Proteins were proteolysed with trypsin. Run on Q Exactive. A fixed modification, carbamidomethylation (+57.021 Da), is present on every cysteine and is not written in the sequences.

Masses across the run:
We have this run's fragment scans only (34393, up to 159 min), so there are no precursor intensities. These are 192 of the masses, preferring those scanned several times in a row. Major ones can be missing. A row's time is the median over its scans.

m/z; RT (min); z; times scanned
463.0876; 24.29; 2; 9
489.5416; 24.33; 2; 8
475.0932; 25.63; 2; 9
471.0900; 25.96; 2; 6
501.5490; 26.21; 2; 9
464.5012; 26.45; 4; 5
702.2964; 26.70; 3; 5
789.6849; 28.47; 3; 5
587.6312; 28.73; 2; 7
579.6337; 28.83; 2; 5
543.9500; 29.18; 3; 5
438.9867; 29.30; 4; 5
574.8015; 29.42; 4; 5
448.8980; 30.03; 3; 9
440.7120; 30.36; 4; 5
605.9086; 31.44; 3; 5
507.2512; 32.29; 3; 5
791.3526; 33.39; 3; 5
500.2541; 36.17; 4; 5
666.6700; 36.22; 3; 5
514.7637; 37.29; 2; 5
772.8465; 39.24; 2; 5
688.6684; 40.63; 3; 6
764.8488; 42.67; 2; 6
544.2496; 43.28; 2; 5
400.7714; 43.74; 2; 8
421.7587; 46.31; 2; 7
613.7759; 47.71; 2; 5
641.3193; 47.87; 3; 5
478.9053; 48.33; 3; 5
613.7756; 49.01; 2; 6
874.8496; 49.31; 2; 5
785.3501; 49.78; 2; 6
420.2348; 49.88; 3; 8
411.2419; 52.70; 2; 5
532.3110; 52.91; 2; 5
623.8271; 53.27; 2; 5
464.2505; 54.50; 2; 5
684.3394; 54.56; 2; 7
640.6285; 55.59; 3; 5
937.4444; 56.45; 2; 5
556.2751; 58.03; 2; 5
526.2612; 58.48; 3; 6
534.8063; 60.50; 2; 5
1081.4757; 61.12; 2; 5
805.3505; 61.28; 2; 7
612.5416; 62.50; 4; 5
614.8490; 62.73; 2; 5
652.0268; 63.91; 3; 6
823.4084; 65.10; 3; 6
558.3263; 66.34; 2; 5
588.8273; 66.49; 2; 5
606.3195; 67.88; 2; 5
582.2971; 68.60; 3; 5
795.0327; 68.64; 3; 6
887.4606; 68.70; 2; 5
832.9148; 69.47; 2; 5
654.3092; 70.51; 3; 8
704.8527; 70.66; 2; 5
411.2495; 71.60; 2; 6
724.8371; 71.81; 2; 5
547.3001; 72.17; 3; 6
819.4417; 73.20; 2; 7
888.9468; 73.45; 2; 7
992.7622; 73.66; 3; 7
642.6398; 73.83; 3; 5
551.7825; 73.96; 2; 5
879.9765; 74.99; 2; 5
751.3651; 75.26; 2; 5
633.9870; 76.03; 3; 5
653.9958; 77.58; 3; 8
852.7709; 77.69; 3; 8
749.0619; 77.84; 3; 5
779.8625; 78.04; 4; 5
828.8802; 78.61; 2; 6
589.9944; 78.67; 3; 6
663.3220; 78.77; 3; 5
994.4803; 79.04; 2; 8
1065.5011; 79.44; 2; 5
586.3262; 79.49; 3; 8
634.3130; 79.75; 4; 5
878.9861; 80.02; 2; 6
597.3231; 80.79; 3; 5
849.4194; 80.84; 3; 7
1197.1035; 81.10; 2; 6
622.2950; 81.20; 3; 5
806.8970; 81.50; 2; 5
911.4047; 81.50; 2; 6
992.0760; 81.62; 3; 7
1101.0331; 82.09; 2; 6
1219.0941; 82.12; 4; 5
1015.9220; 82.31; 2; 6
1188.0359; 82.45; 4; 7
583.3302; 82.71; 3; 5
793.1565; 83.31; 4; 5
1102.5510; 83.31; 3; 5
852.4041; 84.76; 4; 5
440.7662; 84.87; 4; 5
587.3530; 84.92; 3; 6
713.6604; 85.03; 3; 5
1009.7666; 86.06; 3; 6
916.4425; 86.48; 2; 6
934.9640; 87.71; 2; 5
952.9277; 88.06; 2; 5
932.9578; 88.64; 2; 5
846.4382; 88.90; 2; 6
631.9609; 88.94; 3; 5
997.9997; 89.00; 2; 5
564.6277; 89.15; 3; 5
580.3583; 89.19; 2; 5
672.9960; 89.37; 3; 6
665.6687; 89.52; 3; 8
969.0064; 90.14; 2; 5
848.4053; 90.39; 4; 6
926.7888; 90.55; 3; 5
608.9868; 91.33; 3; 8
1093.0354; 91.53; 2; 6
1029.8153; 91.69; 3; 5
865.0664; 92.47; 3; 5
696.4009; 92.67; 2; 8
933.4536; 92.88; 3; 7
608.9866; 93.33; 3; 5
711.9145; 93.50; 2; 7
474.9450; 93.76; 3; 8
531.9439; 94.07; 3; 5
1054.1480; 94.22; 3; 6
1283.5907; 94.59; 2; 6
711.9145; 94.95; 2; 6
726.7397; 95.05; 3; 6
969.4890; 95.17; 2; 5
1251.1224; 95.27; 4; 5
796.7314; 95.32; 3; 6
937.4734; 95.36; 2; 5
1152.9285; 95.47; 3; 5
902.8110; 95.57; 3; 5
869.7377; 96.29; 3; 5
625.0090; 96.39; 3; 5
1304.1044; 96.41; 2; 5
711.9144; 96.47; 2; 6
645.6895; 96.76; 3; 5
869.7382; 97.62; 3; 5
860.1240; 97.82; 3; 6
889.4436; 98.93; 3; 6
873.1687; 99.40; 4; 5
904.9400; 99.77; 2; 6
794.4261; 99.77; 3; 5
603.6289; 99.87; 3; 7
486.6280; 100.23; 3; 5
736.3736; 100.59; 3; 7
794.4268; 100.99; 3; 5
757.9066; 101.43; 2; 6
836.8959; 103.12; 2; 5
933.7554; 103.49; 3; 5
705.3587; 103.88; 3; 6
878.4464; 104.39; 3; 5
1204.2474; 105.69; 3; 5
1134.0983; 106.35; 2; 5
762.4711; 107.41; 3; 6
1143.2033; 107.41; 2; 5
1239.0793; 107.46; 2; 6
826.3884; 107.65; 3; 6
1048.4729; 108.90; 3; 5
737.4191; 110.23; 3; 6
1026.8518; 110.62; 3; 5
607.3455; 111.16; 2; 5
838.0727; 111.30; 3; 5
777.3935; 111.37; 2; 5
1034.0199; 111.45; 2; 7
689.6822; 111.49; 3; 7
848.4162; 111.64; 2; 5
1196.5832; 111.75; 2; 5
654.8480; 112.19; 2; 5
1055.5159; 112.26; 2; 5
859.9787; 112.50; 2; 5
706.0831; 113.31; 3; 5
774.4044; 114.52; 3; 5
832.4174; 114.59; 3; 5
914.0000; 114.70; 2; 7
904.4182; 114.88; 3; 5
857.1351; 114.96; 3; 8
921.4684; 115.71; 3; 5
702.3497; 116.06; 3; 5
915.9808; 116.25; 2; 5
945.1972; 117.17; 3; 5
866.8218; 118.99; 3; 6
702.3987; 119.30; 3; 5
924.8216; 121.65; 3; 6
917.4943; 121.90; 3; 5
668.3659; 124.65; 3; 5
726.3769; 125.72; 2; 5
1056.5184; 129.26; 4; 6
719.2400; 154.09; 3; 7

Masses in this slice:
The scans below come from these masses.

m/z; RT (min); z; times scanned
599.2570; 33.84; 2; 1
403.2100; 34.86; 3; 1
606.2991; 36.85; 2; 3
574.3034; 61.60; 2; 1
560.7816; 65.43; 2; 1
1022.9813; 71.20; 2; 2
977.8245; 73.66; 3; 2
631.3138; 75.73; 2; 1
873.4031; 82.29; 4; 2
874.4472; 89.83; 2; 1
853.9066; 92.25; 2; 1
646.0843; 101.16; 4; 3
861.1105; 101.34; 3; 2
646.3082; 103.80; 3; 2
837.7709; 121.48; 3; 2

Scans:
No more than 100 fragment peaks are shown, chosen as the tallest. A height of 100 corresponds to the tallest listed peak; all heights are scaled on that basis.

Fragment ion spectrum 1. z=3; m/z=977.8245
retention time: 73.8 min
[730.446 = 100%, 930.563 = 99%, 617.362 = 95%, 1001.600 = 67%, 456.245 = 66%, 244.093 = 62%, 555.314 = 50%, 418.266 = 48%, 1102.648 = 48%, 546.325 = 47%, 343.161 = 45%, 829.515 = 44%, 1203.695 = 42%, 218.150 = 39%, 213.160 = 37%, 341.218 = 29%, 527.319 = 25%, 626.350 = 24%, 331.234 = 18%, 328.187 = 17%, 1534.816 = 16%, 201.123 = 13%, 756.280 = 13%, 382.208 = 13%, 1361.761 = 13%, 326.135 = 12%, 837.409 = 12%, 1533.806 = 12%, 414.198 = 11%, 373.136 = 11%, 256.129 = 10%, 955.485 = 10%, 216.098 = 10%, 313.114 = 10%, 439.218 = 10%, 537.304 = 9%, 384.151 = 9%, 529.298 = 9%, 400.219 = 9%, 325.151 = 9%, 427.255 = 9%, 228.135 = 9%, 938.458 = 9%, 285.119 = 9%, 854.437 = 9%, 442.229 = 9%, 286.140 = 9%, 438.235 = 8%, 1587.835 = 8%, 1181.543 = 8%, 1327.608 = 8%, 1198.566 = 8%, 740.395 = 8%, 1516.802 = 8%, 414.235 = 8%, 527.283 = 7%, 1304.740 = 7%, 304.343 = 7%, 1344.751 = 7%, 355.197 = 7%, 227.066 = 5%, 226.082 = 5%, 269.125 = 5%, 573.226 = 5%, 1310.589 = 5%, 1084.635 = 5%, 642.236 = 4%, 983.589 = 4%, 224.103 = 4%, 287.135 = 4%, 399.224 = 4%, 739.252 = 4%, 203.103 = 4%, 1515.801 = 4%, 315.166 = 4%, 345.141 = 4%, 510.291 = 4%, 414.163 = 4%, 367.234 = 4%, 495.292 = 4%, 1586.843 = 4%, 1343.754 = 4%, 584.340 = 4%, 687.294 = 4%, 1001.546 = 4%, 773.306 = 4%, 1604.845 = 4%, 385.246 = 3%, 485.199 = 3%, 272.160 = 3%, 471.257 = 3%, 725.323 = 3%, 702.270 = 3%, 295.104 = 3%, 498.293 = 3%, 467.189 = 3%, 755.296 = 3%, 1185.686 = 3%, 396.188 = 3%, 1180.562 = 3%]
First choice: LVQDVANNTNEEAGDGTTTATVLAQSIAK
ID confidence: 0.99
Ion assignments: 201.123 y2-NH3 | 203.103 TT internal | 213.160 b2 | 216.098 NT internal | 218.150 y2 | 228.135 VQ internal | 244.093 QD internal | 269.125 AQS-H2O internal | 272.160 ATV internal | 286.140 DVA internal | 287.135 AQS internal | 331.234 y3 | 341.218 b3 | 343.161 VQD internal | 345.141 TNE internal | 373.136 NEE internal | 385.246 ATVL internal | 400.219 LAQS internal | 414.198 QDVA internal | 418.266 y4 | 438.235 b4-H2O | 439.218 b4-NH3 | 442.229 VQDV internal | 456.245 b4 | 527.319 a5 | 529.298 y5-NH3 | 537.304 b5-H2O | 546.325 y5 | 555.314 b5 | 617.362 y6 | 626.350 b6 | 730.446 y7 | 740.395 b7 | 829.515 y8 | 837.409 b8-NH3 | 854.437 b8 | 930.563 y9 | 938.458 b9-NH3 | 955.485 b9 | 983.589 y10-H2O | 1001.600 y10 | 1084.635 y11-H2O | 1102.648 y11 | 1180.562 b11-H2O | 1181.543 b11-NH3 | 1185.686 y12-H2O | 1198.566 b11 | 1203.695 y12 | 1304.740 y13 | 1310.589 b12-NH3 | 1327.608 b12 | 1343.754 y14-H2O | 1361.761 y14 | 1515.801 y16-H2O | 1533.806 y16 | 1534.816 y16 13C | 1586.843 y17-H2O | 1587.835 y17-NH3 | 1604.845 y17

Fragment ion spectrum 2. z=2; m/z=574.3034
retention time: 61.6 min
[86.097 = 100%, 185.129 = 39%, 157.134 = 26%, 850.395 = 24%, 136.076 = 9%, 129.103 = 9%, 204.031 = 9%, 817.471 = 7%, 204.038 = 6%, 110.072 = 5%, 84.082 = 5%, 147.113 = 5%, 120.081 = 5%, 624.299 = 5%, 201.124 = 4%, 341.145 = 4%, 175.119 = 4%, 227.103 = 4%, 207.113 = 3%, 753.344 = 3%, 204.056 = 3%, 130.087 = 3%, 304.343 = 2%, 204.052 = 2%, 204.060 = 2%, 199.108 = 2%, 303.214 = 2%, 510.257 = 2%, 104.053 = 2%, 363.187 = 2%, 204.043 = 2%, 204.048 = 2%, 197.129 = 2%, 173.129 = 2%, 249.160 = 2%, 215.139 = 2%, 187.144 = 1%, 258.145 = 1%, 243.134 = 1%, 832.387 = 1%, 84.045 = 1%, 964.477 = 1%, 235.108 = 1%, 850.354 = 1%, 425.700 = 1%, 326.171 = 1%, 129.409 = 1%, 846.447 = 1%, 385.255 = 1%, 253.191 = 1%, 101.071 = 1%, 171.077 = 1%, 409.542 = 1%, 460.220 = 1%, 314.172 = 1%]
First choice: LALPENFSEK
ID confidence: 0.99
Ion assignments: 84.045 immonium E-H2O | 84.082 immonium K-NH3 | 86.097 immonium L/I | 120.081 immonium F | 129.103 y1-H2O | 130.087 y1-NH3 | 147.113 y1 | 157.134 a2 | 185.129 b2 | 199.108 PE-CO internal | 207.113 FS-CO internal | 227.103 PE internal | 235.108 FS internal | 258.145 y2-H2O | 341.145 PEN internal | 363.187 y3 | 425.700 y7++ | 510.257 y4 | 624.299 y5 | 753.344 y6 | 832.387 y7-H2O | 850.395 y7

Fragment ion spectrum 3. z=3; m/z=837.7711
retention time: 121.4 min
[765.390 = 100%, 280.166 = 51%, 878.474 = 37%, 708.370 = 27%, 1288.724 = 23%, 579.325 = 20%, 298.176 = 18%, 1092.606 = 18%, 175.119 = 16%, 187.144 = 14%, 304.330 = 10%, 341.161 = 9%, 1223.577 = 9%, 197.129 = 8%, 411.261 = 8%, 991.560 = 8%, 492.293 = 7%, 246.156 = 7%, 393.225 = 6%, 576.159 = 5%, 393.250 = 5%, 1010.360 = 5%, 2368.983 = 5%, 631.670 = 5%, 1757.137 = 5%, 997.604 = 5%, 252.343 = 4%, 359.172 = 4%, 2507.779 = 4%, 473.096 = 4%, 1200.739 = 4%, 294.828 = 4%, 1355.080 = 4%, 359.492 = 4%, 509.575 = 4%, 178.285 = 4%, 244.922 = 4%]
First choice: WTAISALEYGMPVTLIGESVFAR
ID confidence: 0.99
Ion assignments: 175.119 y1 | 197.129 PV internal | 246.156 y2 | 280.166 PVT-H2O internal | 298.176 PVT internal | 341.161 b3-H2O | 359.172 b3 | 393.225 y3 | 411.261 PVTL internal | 492.293 y4 | 579.325 y5 | 708.370 y6 | 765.390 y7 | 878.474 y8 | 991.560 y9 | 1092.606 y10 | 1223.577 b11 | 1288.724 y12

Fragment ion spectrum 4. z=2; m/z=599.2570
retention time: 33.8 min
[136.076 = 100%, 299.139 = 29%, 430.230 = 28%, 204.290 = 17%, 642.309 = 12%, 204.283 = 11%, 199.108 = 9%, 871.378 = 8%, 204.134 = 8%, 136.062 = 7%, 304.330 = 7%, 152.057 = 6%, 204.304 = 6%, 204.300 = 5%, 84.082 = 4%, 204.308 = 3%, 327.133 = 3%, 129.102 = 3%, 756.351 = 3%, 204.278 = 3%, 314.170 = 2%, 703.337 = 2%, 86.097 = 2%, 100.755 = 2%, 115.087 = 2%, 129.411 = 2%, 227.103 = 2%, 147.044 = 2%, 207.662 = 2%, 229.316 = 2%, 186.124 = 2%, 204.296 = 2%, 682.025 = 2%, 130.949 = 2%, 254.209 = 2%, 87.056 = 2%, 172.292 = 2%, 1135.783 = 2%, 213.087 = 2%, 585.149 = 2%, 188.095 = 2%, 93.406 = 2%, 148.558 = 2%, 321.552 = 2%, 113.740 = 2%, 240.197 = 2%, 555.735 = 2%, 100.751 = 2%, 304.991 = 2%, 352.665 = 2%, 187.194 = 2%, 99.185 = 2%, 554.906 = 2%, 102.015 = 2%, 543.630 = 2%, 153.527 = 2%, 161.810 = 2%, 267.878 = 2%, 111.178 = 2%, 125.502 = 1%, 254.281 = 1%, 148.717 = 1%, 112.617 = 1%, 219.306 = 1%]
First choice: YYDNPDPEGK
ID confidence: 0.99
Ion assignments: 84.082 immonium K-NH3 | 87.056 immonium N | 129.102 y1-H2O | 136.076 immonium Y | 186.124 y2-H2O | 199.108 PE-CO internal | 204.134 y2 | 213.087 PD internal | 227.103 PE internal | 299.139 a2 | 327.133 b2 | 430.230 y4 | 642.309 y6 | 756.351 y7 | 871.378 y8

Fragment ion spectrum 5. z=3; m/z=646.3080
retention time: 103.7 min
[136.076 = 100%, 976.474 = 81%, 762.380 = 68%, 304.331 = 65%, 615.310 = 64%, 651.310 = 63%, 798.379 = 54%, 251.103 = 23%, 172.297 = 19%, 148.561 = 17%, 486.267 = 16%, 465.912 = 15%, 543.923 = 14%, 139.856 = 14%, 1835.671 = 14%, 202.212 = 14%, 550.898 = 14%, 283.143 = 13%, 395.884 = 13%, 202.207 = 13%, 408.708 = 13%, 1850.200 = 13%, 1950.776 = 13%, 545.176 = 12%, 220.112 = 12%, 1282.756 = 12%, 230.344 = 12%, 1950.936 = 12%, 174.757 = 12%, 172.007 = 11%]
First choice: SRLEEFVDYFFNAGDK
ID confidence: 0.90
Ion assignments: 136.076 immonium Y | 486.267 b4 | 615.310 b5 | 651.310 y6 | 762.380 b6 | 798.379 y7 | 976.474 b8

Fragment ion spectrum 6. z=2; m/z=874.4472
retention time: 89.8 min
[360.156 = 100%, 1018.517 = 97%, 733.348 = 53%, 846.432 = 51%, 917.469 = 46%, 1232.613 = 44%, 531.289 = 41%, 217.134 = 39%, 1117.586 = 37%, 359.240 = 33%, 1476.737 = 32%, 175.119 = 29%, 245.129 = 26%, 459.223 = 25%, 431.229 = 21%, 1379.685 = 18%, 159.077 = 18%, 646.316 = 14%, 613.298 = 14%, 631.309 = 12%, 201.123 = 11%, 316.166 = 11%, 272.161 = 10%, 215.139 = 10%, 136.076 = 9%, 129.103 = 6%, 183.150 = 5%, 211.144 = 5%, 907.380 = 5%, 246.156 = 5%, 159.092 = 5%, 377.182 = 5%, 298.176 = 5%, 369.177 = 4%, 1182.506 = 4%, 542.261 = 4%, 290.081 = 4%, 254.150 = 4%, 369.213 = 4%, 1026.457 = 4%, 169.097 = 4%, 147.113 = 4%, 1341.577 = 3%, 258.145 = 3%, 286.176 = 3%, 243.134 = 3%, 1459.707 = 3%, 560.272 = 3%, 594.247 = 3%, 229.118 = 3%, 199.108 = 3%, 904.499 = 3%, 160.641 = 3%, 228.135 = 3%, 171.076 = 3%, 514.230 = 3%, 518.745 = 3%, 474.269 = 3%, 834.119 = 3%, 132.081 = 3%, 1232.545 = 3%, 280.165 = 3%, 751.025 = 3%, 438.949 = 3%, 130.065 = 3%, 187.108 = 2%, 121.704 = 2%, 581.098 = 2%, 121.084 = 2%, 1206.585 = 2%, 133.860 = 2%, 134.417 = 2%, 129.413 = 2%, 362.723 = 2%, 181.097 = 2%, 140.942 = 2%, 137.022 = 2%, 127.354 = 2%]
First choice: TGLPFDVTALSDGDLAR
ID confidence: 0.99
Ion assignments: 159.077 b2 | 175.119 y1 | 183.150 LP-CO internal | 201.123 VT internal | 211.144 LP internal | 217.134 PF-CO internal | 229.118 DL internal | 245.129 PF internal | 246.156 y2 | 254.150 b3-H2O | 272.161 b3 | 286.176 TAL internal | 359.240 y3 | 360.156 PFD internal | 369.213 b4 | 459.223 PFDV internal | 474.269 y4 | 531.289 y5 | 560.272 PFDVT internal | 613.298 b6-H2O | 631.309 b6 | 646.316 y6 | 733.348 y7 | 846.432 y8 | 917.469 y9 | 1018.517 y10 | 1117.586 y11 | 1232.613 y12 | 1379.685 y13 | 1459.707 y14-NH3 | 1476.737 y14

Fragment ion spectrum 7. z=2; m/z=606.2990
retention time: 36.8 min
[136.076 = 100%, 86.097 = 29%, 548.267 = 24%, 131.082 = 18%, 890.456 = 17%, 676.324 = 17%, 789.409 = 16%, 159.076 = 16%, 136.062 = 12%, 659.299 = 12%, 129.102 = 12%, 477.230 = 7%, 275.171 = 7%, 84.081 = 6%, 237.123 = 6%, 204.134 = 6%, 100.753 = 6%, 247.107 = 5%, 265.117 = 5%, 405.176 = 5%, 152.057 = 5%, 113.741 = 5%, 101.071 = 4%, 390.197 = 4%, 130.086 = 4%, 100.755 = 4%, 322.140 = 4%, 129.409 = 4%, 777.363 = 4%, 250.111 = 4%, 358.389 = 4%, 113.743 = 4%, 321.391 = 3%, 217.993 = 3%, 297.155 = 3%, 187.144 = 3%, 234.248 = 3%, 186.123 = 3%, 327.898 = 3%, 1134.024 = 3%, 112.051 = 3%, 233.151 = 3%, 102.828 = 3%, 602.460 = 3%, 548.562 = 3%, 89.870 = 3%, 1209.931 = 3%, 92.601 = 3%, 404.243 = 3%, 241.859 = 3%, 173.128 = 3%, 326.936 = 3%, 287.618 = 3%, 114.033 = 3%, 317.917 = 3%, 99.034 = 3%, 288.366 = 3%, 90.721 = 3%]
First choice: SAYTIQASDAGK
ID confidence: 0.99
Ion assignments: 84.081 immonium K-NH3 | 86.097 immonium L/I | 101.071 immonium Q | 129.102 y1-H2O | 130.086 y1-NH3 | 131.082 a2 | 136.076 immonium Y | 159.076 b2 | 186.123 y2-H2O | 204.134 y2 | 237.123 YT-CO internal | 247.107 YT-H2O internal | 265.117 YT internal | 275.171 y3 | 322.140 b3 | 390.197 y4 | 405.176 b4-H2O | 477.230 y5 | 548.267 y6 | 659.299 y7-NH3 | 676.324 y7 | 789.409 y8 | 890.456 y9

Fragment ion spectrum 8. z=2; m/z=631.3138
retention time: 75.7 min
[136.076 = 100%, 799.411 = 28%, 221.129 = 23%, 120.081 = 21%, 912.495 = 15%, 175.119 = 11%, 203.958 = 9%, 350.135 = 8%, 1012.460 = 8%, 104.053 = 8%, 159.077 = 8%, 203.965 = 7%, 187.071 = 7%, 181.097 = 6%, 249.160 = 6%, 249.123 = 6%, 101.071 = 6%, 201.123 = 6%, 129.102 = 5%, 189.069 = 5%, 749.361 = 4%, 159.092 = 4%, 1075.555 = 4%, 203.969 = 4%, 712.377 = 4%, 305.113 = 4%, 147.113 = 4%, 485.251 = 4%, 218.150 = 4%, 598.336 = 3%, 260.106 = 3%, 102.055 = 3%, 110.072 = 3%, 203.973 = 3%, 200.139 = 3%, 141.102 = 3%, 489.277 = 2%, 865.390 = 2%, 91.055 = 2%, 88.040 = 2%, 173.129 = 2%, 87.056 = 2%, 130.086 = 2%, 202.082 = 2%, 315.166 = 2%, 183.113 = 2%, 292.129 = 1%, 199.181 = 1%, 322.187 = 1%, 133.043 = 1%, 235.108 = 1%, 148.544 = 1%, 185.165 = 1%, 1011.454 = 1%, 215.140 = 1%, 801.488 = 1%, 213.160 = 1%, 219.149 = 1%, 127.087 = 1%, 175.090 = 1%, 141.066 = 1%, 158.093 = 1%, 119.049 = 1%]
First choice: DAYLSNIYFR
ID confidence: 0.99
Ion assignments: 87.056 immonium N | 88.040 a1 | 120.081 immonium F | 136.076 immonium Y | 158.093 y1-NH3 | 159.077 a2 | 173.129 LS-CO internal | 175.119 y1 | 183.113 LS-H2O internal | 187.071 b2 | 201.123 LS internal | 202.082 SN internal | 235.108 AY internal | 315.166 LSN internal | 322.187 y2 | 350.135 b3 | 485.251 y3 | 598.336 y4 | 712.377 y5 | 799.411 y6 | 912.495 y7 | 1075.555 y8

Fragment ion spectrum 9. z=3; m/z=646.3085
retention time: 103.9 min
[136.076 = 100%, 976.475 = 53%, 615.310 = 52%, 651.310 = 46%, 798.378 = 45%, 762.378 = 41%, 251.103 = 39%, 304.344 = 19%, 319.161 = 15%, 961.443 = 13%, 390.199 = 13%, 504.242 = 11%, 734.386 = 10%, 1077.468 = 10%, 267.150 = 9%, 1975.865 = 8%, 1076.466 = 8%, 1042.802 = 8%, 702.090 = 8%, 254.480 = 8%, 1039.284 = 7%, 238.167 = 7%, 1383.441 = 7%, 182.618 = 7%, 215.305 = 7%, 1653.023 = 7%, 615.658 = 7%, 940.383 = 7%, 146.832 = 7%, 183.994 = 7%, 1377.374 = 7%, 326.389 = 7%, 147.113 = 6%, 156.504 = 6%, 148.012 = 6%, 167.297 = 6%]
The same precursor as scan 5 and at about the same time. The peaks in common include scan 5's b5, b6, b8, y6 and y7.
First choice: SRLEEFVDYFFNAGDK
ID confidence: 0.99
Ion assignments: 136.076 immonium Y | 147.113 y1 | 319.161 y3 | 390.199 y4 | 504.242 y5 | 615.310 b5 | 651.310 y6 | 734.386 a6 | 762.378 b6 | 798.378 y7 | 961.443 y8 | 976.475 b8 | 1076.466 y9 | 1077.468 y9 13C

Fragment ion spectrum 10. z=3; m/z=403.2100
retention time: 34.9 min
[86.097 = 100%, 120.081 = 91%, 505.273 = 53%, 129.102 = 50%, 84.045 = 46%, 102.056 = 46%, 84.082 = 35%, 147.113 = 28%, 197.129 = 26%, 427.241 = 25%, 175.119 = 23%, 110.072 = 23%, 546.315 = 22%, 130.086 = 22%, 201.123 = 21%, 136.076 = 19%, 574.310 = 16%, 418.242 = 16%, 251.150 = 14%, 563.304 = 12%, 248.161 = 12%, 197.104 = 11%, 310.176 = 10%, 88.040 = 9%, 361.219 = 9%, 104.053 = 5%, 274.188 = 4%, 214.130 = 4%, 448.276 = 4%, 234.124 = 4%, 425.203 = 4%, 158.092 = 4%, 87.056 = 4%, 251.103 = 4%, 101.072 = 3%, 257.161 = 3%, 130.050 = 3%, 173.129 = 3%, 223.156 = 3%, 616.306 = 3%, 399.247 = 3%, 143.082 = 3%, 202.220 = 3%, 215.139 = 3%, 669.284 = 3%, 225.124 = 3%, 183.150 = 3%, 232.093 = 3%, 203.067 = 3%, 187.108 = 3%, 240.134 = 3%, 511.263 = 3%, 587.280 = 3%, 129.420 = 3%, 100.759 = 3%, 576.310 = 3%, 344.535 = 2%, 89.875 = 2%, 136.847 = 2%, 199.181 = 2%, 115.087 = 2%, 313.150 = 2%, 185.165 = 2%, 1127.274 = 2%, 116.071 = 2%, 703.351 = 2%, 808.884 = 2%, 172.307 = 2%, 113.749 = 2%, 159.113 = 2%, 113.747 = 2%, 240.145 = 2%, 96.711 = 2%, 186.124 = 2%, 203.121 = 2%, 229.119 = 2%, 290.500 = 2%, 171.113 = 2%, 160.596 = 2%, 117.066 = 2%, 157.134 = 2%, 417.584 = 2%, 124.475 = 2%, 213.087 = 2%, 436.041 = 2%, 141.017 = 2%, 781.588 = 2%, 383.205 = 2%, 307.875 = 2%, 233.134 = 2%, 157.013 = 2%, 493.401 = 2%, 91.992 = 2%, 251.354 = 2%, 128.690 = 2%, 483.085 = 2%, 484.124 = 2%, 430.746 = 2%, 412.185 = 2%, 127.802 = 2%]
First choice: GRVNFESGSVR
ID confidence: 0.98
Ion assignments: 84.045 immonium E-H2O | 87.056 immonium N | 102.056 immonium E | 120.081 immonium F | 158.092 y1-NH3 | 175.119 y1 | 197.104 b2-NH3 | 214.130 b2 | 232.093 SGS internal | 257.161 y2-NH3 | 274.188 y2 | 361.219 y3 | 399.247 a4 | 418.242 y4 | 427.241 b4 | 505.273 y5 | 546.315 a5 | 574.310 b5 | 616.306 y6-H2O | 703.351 b6

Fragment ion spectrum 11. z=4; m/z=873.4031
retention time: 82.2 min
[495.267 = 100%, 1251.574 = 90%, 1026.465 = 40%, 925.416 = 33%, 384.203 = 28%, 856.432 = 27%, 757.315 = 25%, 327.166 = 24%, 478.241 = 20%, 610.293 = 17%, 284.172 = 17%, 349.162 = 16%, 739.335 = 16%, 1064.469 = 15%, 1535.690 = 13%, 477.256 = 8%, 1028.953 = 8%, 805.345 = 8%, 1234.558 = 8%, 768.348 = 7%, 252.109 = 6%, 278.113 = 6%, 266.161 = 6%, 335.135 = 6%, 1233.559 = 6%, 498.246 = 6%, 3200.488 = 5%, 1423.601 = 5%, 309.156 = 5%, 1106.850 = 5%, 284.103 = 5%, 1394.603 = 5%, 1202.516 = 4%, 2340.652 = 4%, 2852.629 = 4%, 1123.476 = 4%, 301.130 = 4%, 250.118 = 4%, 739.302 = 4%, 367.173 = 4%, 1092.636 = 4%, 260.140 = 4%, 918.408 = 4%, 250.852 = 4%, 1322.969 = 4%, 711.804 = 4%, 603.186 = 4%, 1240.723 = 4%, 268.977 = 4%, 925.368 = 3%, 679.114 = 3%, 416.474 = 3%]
First choice: FVHNCFPYHGYIWNYGALPQTWEDPNHK
ID confidence: 0.99
Ion assignments: 250.118 NY-CO internal | 252.109 HN internal | 266.161 y2-H2O | 278.113 NY internal | 284.172 y2 | 301.130 YH internal | 309.156 PQT-H2O internal | 327.166 PQT internal | 335.135 NYG internal | 349.162 PNH internal | 384.203 b3 | 477.256 y4-H2O | 478.241 y4-NH3 | 495.267 y4 | 498.246 b4 | 610.293 y5 | 711.804 b11++ | 739.335 y6 | 757.315 PQTWED internal | 768.348 b12++ | 805.345 b6 | 918.408 b14++ | 925.416 y7 | 1026.465 y8 | 1202.516 b9 | 1233.559 y10-H2O | 1234.558 y10-NH3 | 1251.574 y10 | 1535.690 b12

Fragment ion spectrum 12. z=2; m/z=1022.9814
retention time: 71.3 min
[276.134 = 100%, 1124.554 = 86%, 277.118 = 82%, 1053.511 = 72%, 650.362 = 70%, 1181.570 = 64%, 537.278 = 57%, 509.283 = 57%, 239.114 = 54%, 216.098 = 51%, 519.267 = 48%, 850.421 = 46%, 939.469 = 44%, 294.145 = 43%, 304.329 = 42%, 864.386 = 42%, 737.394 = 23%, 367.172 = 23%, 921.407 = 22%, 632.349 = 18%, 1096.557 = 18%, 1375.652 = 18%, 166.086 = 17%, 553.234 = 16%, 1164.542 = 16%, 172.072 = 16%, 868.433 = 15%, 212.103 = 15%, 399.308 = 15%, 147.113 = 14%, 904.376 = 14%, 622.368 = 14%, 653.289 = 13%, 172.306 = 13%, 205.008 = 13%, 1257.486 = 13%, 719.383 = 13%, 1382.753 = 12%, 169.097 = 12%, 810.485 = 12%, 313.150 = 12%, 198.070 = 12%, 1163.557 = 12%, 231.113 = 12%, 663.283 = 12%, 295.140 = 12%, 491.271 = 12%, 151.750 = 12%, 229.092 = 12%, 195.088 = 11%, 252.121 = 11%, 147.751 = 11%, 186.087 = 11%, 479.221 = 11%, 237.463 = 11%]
First choice: unidentified

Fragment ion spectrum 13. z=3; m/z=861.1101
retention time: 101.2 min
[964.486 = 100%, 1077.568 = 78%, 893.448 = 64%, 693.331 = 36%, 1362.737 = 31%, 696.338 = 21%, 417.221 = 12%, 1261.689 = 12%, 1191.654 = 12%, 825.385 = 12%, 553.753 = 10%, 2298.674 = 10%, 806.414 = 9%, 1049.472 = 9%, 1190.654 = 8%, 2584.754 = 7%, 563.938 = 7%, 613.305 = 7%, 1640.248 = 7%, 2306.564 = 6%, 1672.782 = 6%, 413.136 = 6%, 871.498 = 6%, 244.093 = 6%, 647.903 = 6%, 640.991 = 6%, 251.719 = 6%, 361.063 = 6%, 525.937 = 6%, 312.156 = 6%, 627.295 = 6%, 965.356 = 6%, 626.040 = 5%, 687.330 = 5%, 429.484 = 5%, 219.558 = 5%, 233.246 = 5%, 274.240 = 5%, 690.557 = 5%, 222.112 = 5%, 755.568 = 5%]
First choice: GADVNRPDSHGITALLASIFENQR
ID confidence: 0.99
Ion assignments: 244.093 b3 | 417.221 y3 | 553.753 b11++ | 613.305 b6 | 687.330 b14-H2O++ | 693.331 y5 | 696.338 b14++ | 806.414 y6 | 825.385 b8 | 893.448 y7 | 964.486 y8 | 1049.472 b10 | 1077.568 y9 | 1190.654 y10 | 1191.654 y10 13C | 1261.689 y11 | 1362.737 y12

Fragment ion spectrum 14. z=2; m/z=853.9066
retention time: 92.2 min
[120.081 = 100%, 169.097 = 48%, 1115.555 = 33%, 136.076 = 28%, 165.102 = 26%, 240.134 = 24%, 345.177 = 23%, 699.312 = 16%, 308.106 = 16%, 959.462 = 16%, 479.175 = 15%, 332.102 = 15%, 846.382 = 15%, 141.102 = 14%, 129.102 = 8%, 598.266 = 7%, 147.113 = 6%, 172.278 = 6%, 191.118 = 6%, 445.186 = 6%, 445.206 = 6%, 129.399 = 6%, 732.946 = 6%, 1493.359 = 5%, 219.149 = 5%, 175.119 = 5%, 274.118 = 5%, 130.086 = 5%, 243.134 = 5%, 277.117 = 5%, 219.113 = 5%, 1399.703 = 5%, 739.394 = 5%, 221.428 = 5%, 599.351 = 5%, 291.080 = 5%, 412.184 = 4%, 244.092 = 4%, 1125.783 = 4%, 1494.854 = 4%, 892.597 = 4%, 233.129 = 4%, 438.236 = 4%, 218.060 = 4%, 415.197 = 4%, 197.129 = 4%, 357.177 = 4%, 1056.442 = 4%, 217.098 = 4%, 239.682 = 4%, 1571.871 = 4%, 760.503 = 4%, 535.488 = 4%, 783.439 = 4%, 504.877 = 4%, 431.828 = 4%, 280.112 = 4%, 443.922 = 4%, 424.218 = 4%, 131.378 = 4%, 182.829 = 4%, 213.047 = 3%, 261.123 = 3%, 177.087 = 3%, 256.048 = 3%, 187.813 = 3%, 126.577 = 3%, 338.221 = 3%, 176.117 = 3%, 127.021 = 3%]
First choice: FCGNLGVLFTCGFSK
ID confidence: 0.99
Ion assignments: 120.081 immonium F | 129.102 y1-H2O | 130.086 y1-NH3 | 147.113 y1 | 280.112 a2 | 308.106 b2 | 332.102 CGN internal | 438.236 y4 | 445.186 CGNL internal | 479.175 b4 | 598.266 y5 | 699.312 y6 | 846.382 y7 | 959.462 y8 | 1115.555 y10 | 1399.703 y13

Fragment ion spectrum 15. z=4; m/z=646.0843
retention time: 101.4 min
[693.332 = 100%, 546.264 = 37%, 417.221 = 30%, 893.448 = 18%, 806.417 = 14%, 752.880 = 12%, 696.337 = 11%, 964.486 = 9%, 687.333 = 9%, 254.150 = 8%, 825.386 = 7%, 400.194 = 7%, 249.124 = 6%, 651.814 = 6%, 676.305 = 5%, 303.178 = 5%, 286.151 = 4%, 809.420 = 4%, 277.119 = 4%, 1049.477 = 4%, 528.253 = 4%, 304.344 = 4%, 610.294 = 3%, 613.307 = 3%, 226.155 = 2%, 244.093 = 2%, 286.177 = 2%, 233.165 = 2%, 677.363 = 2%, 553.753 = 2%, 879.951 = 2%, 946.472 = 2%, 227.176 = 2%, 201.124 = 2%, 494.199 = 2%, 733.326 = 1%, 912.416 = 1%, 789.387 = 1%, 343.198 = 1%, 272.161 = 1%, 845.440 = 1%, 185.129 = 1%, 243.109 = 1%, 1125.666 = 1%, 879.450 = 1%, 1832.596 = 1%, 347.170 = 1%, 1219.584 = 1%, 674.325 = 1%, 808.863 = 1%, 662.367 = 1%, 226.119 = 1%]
The same neutral mass as scan 13, at another charge and at about the same time. The peaks in common include scan 13's b10, b11++, b14++, y3, y5, y6, y7 and y8.
First choice: GADVNRPDSHGITALLASIFENQR
ID confidence: 0.99
Ion assignments: 185.129 AL internal | 201.124 SI internal | 227.176 LL internal | 243.109 NQ internal | 244.093 b3 | 249.124 FE-CO internal | 254.150 GIT-H2O internal | 272.161 GIT internal | 277.119 FE internal | 286.151 y2-NH3 | 286.177 ITA internal | 303.178 y2 | 343.198 GITA internal | 347.170 y5++ | 400.194 y3-NH3 | 417.221 y3 | 494.199 PDSHG internal | 528.253 y4-H2O | 546.264 y4 | 553.753 b11++ | 610.294 b12++ | 613.307 b6 | 651.814 b13-H2O++ | 676.305 y5-NH3 | 687.333 b14-H2O++ | 693.332 y5 | 696.337 b14++ | 752.880 b15++ | 789.387 y6-NH3 | 806.417 y6 | 809.420 b16++ | 825.386 b8 | 879.450 b18-H2O++ | 879.951 b18-NH3++ | 893.448 y7 | 912.416 b9 | 946.472 y8-H2O | 964.486 y8 | 1049.477 b10 | 1219.584 b12

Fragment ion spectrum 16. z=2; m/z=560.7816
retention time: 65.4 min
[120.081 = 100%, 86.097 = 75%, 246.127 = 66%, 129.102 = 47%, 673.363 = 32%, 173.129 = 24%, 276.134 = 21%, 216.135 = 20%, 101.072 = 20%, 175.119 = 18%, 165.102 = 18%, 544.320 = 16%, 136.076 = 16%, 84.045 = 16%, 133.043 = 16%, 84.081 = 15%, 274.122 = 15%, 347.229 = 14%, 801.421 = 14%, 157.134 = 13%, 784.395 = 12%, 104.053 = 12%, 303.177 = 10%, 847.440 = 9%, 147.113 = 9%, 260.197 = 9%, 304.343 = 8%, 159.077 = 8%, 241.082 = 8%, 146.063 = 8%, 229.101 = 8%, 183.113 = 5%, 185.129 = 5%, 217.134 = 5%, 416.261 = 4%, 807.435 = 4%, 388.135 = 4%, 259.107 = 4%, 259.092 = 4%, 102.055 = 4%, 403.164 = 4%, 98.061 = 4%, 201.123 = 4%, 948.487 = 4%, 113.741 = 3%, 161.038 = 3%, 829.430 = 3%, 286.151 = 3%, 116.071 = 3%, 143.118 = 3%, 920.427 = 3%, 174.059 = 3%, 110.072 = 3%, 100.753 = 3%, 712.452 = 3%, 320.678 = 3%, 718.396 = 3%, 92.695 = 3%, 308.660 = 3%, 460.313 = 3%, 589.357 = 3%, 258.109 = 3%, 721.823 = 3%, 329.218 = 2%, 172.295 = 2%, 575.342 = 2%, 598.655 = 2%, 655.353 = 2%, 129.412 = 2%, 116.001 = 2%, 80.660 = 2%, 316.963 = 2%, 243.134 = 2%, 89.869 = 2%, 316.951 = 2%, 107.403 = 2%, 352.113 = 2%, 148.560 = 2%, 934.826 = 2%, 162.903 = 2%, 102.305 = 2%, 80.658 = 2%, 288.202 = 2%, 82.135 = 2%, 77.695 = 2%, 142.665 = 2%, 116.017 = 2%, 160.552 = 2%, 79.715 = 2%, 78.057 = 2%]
First choice: CLEEEISKI
ID confidence: 0.99
Ion assignments: 84.045 immonium E-H2O | 84.081 immonium K-NH3 | 86.097 immonium L/I | 102.055 immonium E | 133.043 a1 | 246.127 a2 | 260.197 y2 | 274.122 b2 | 329.218 y3-H2O | 347.229 y3 | 388.135 EEE internal | 403.164 b3 | 460.313 y4 | 589.357 y5 | 718.396 y6 | 829.430 y7-H2O | 847.440 y7

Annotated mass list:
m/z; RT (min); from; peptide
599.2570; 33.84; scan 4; YYDNPDPEGK
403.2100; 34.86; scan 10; GRVNFESGSVR
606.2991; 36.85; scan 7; SAYTIQASDAGK
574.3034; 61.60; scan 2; LALPENFSEK
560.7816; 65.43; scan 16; CLEEEISKI
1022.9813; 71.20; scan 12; unassigned
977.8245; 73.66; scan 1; LVQDVANNTNEEAGDGTTTATVLAQSIAK
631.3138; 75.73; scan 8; DAYLSNIYFR
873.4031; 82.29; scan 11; FVHNCFPYHGYIWNYGALPQTWEDPNHK
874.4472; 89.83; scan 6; TGLPFDVTALSDGDLAR
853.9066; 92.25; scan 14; FCGNLGVLFTCGFSK
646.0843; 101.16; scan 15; GADVNRPDSHGITALLASIFENQR
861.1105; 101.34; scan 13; GADVNRPDSHGITALLASIFENQR
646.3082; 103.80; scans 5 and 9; SRLEEFVDYFFNAGDK
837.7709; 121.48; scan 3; WTAISALEYGMPVTLIGESVFAR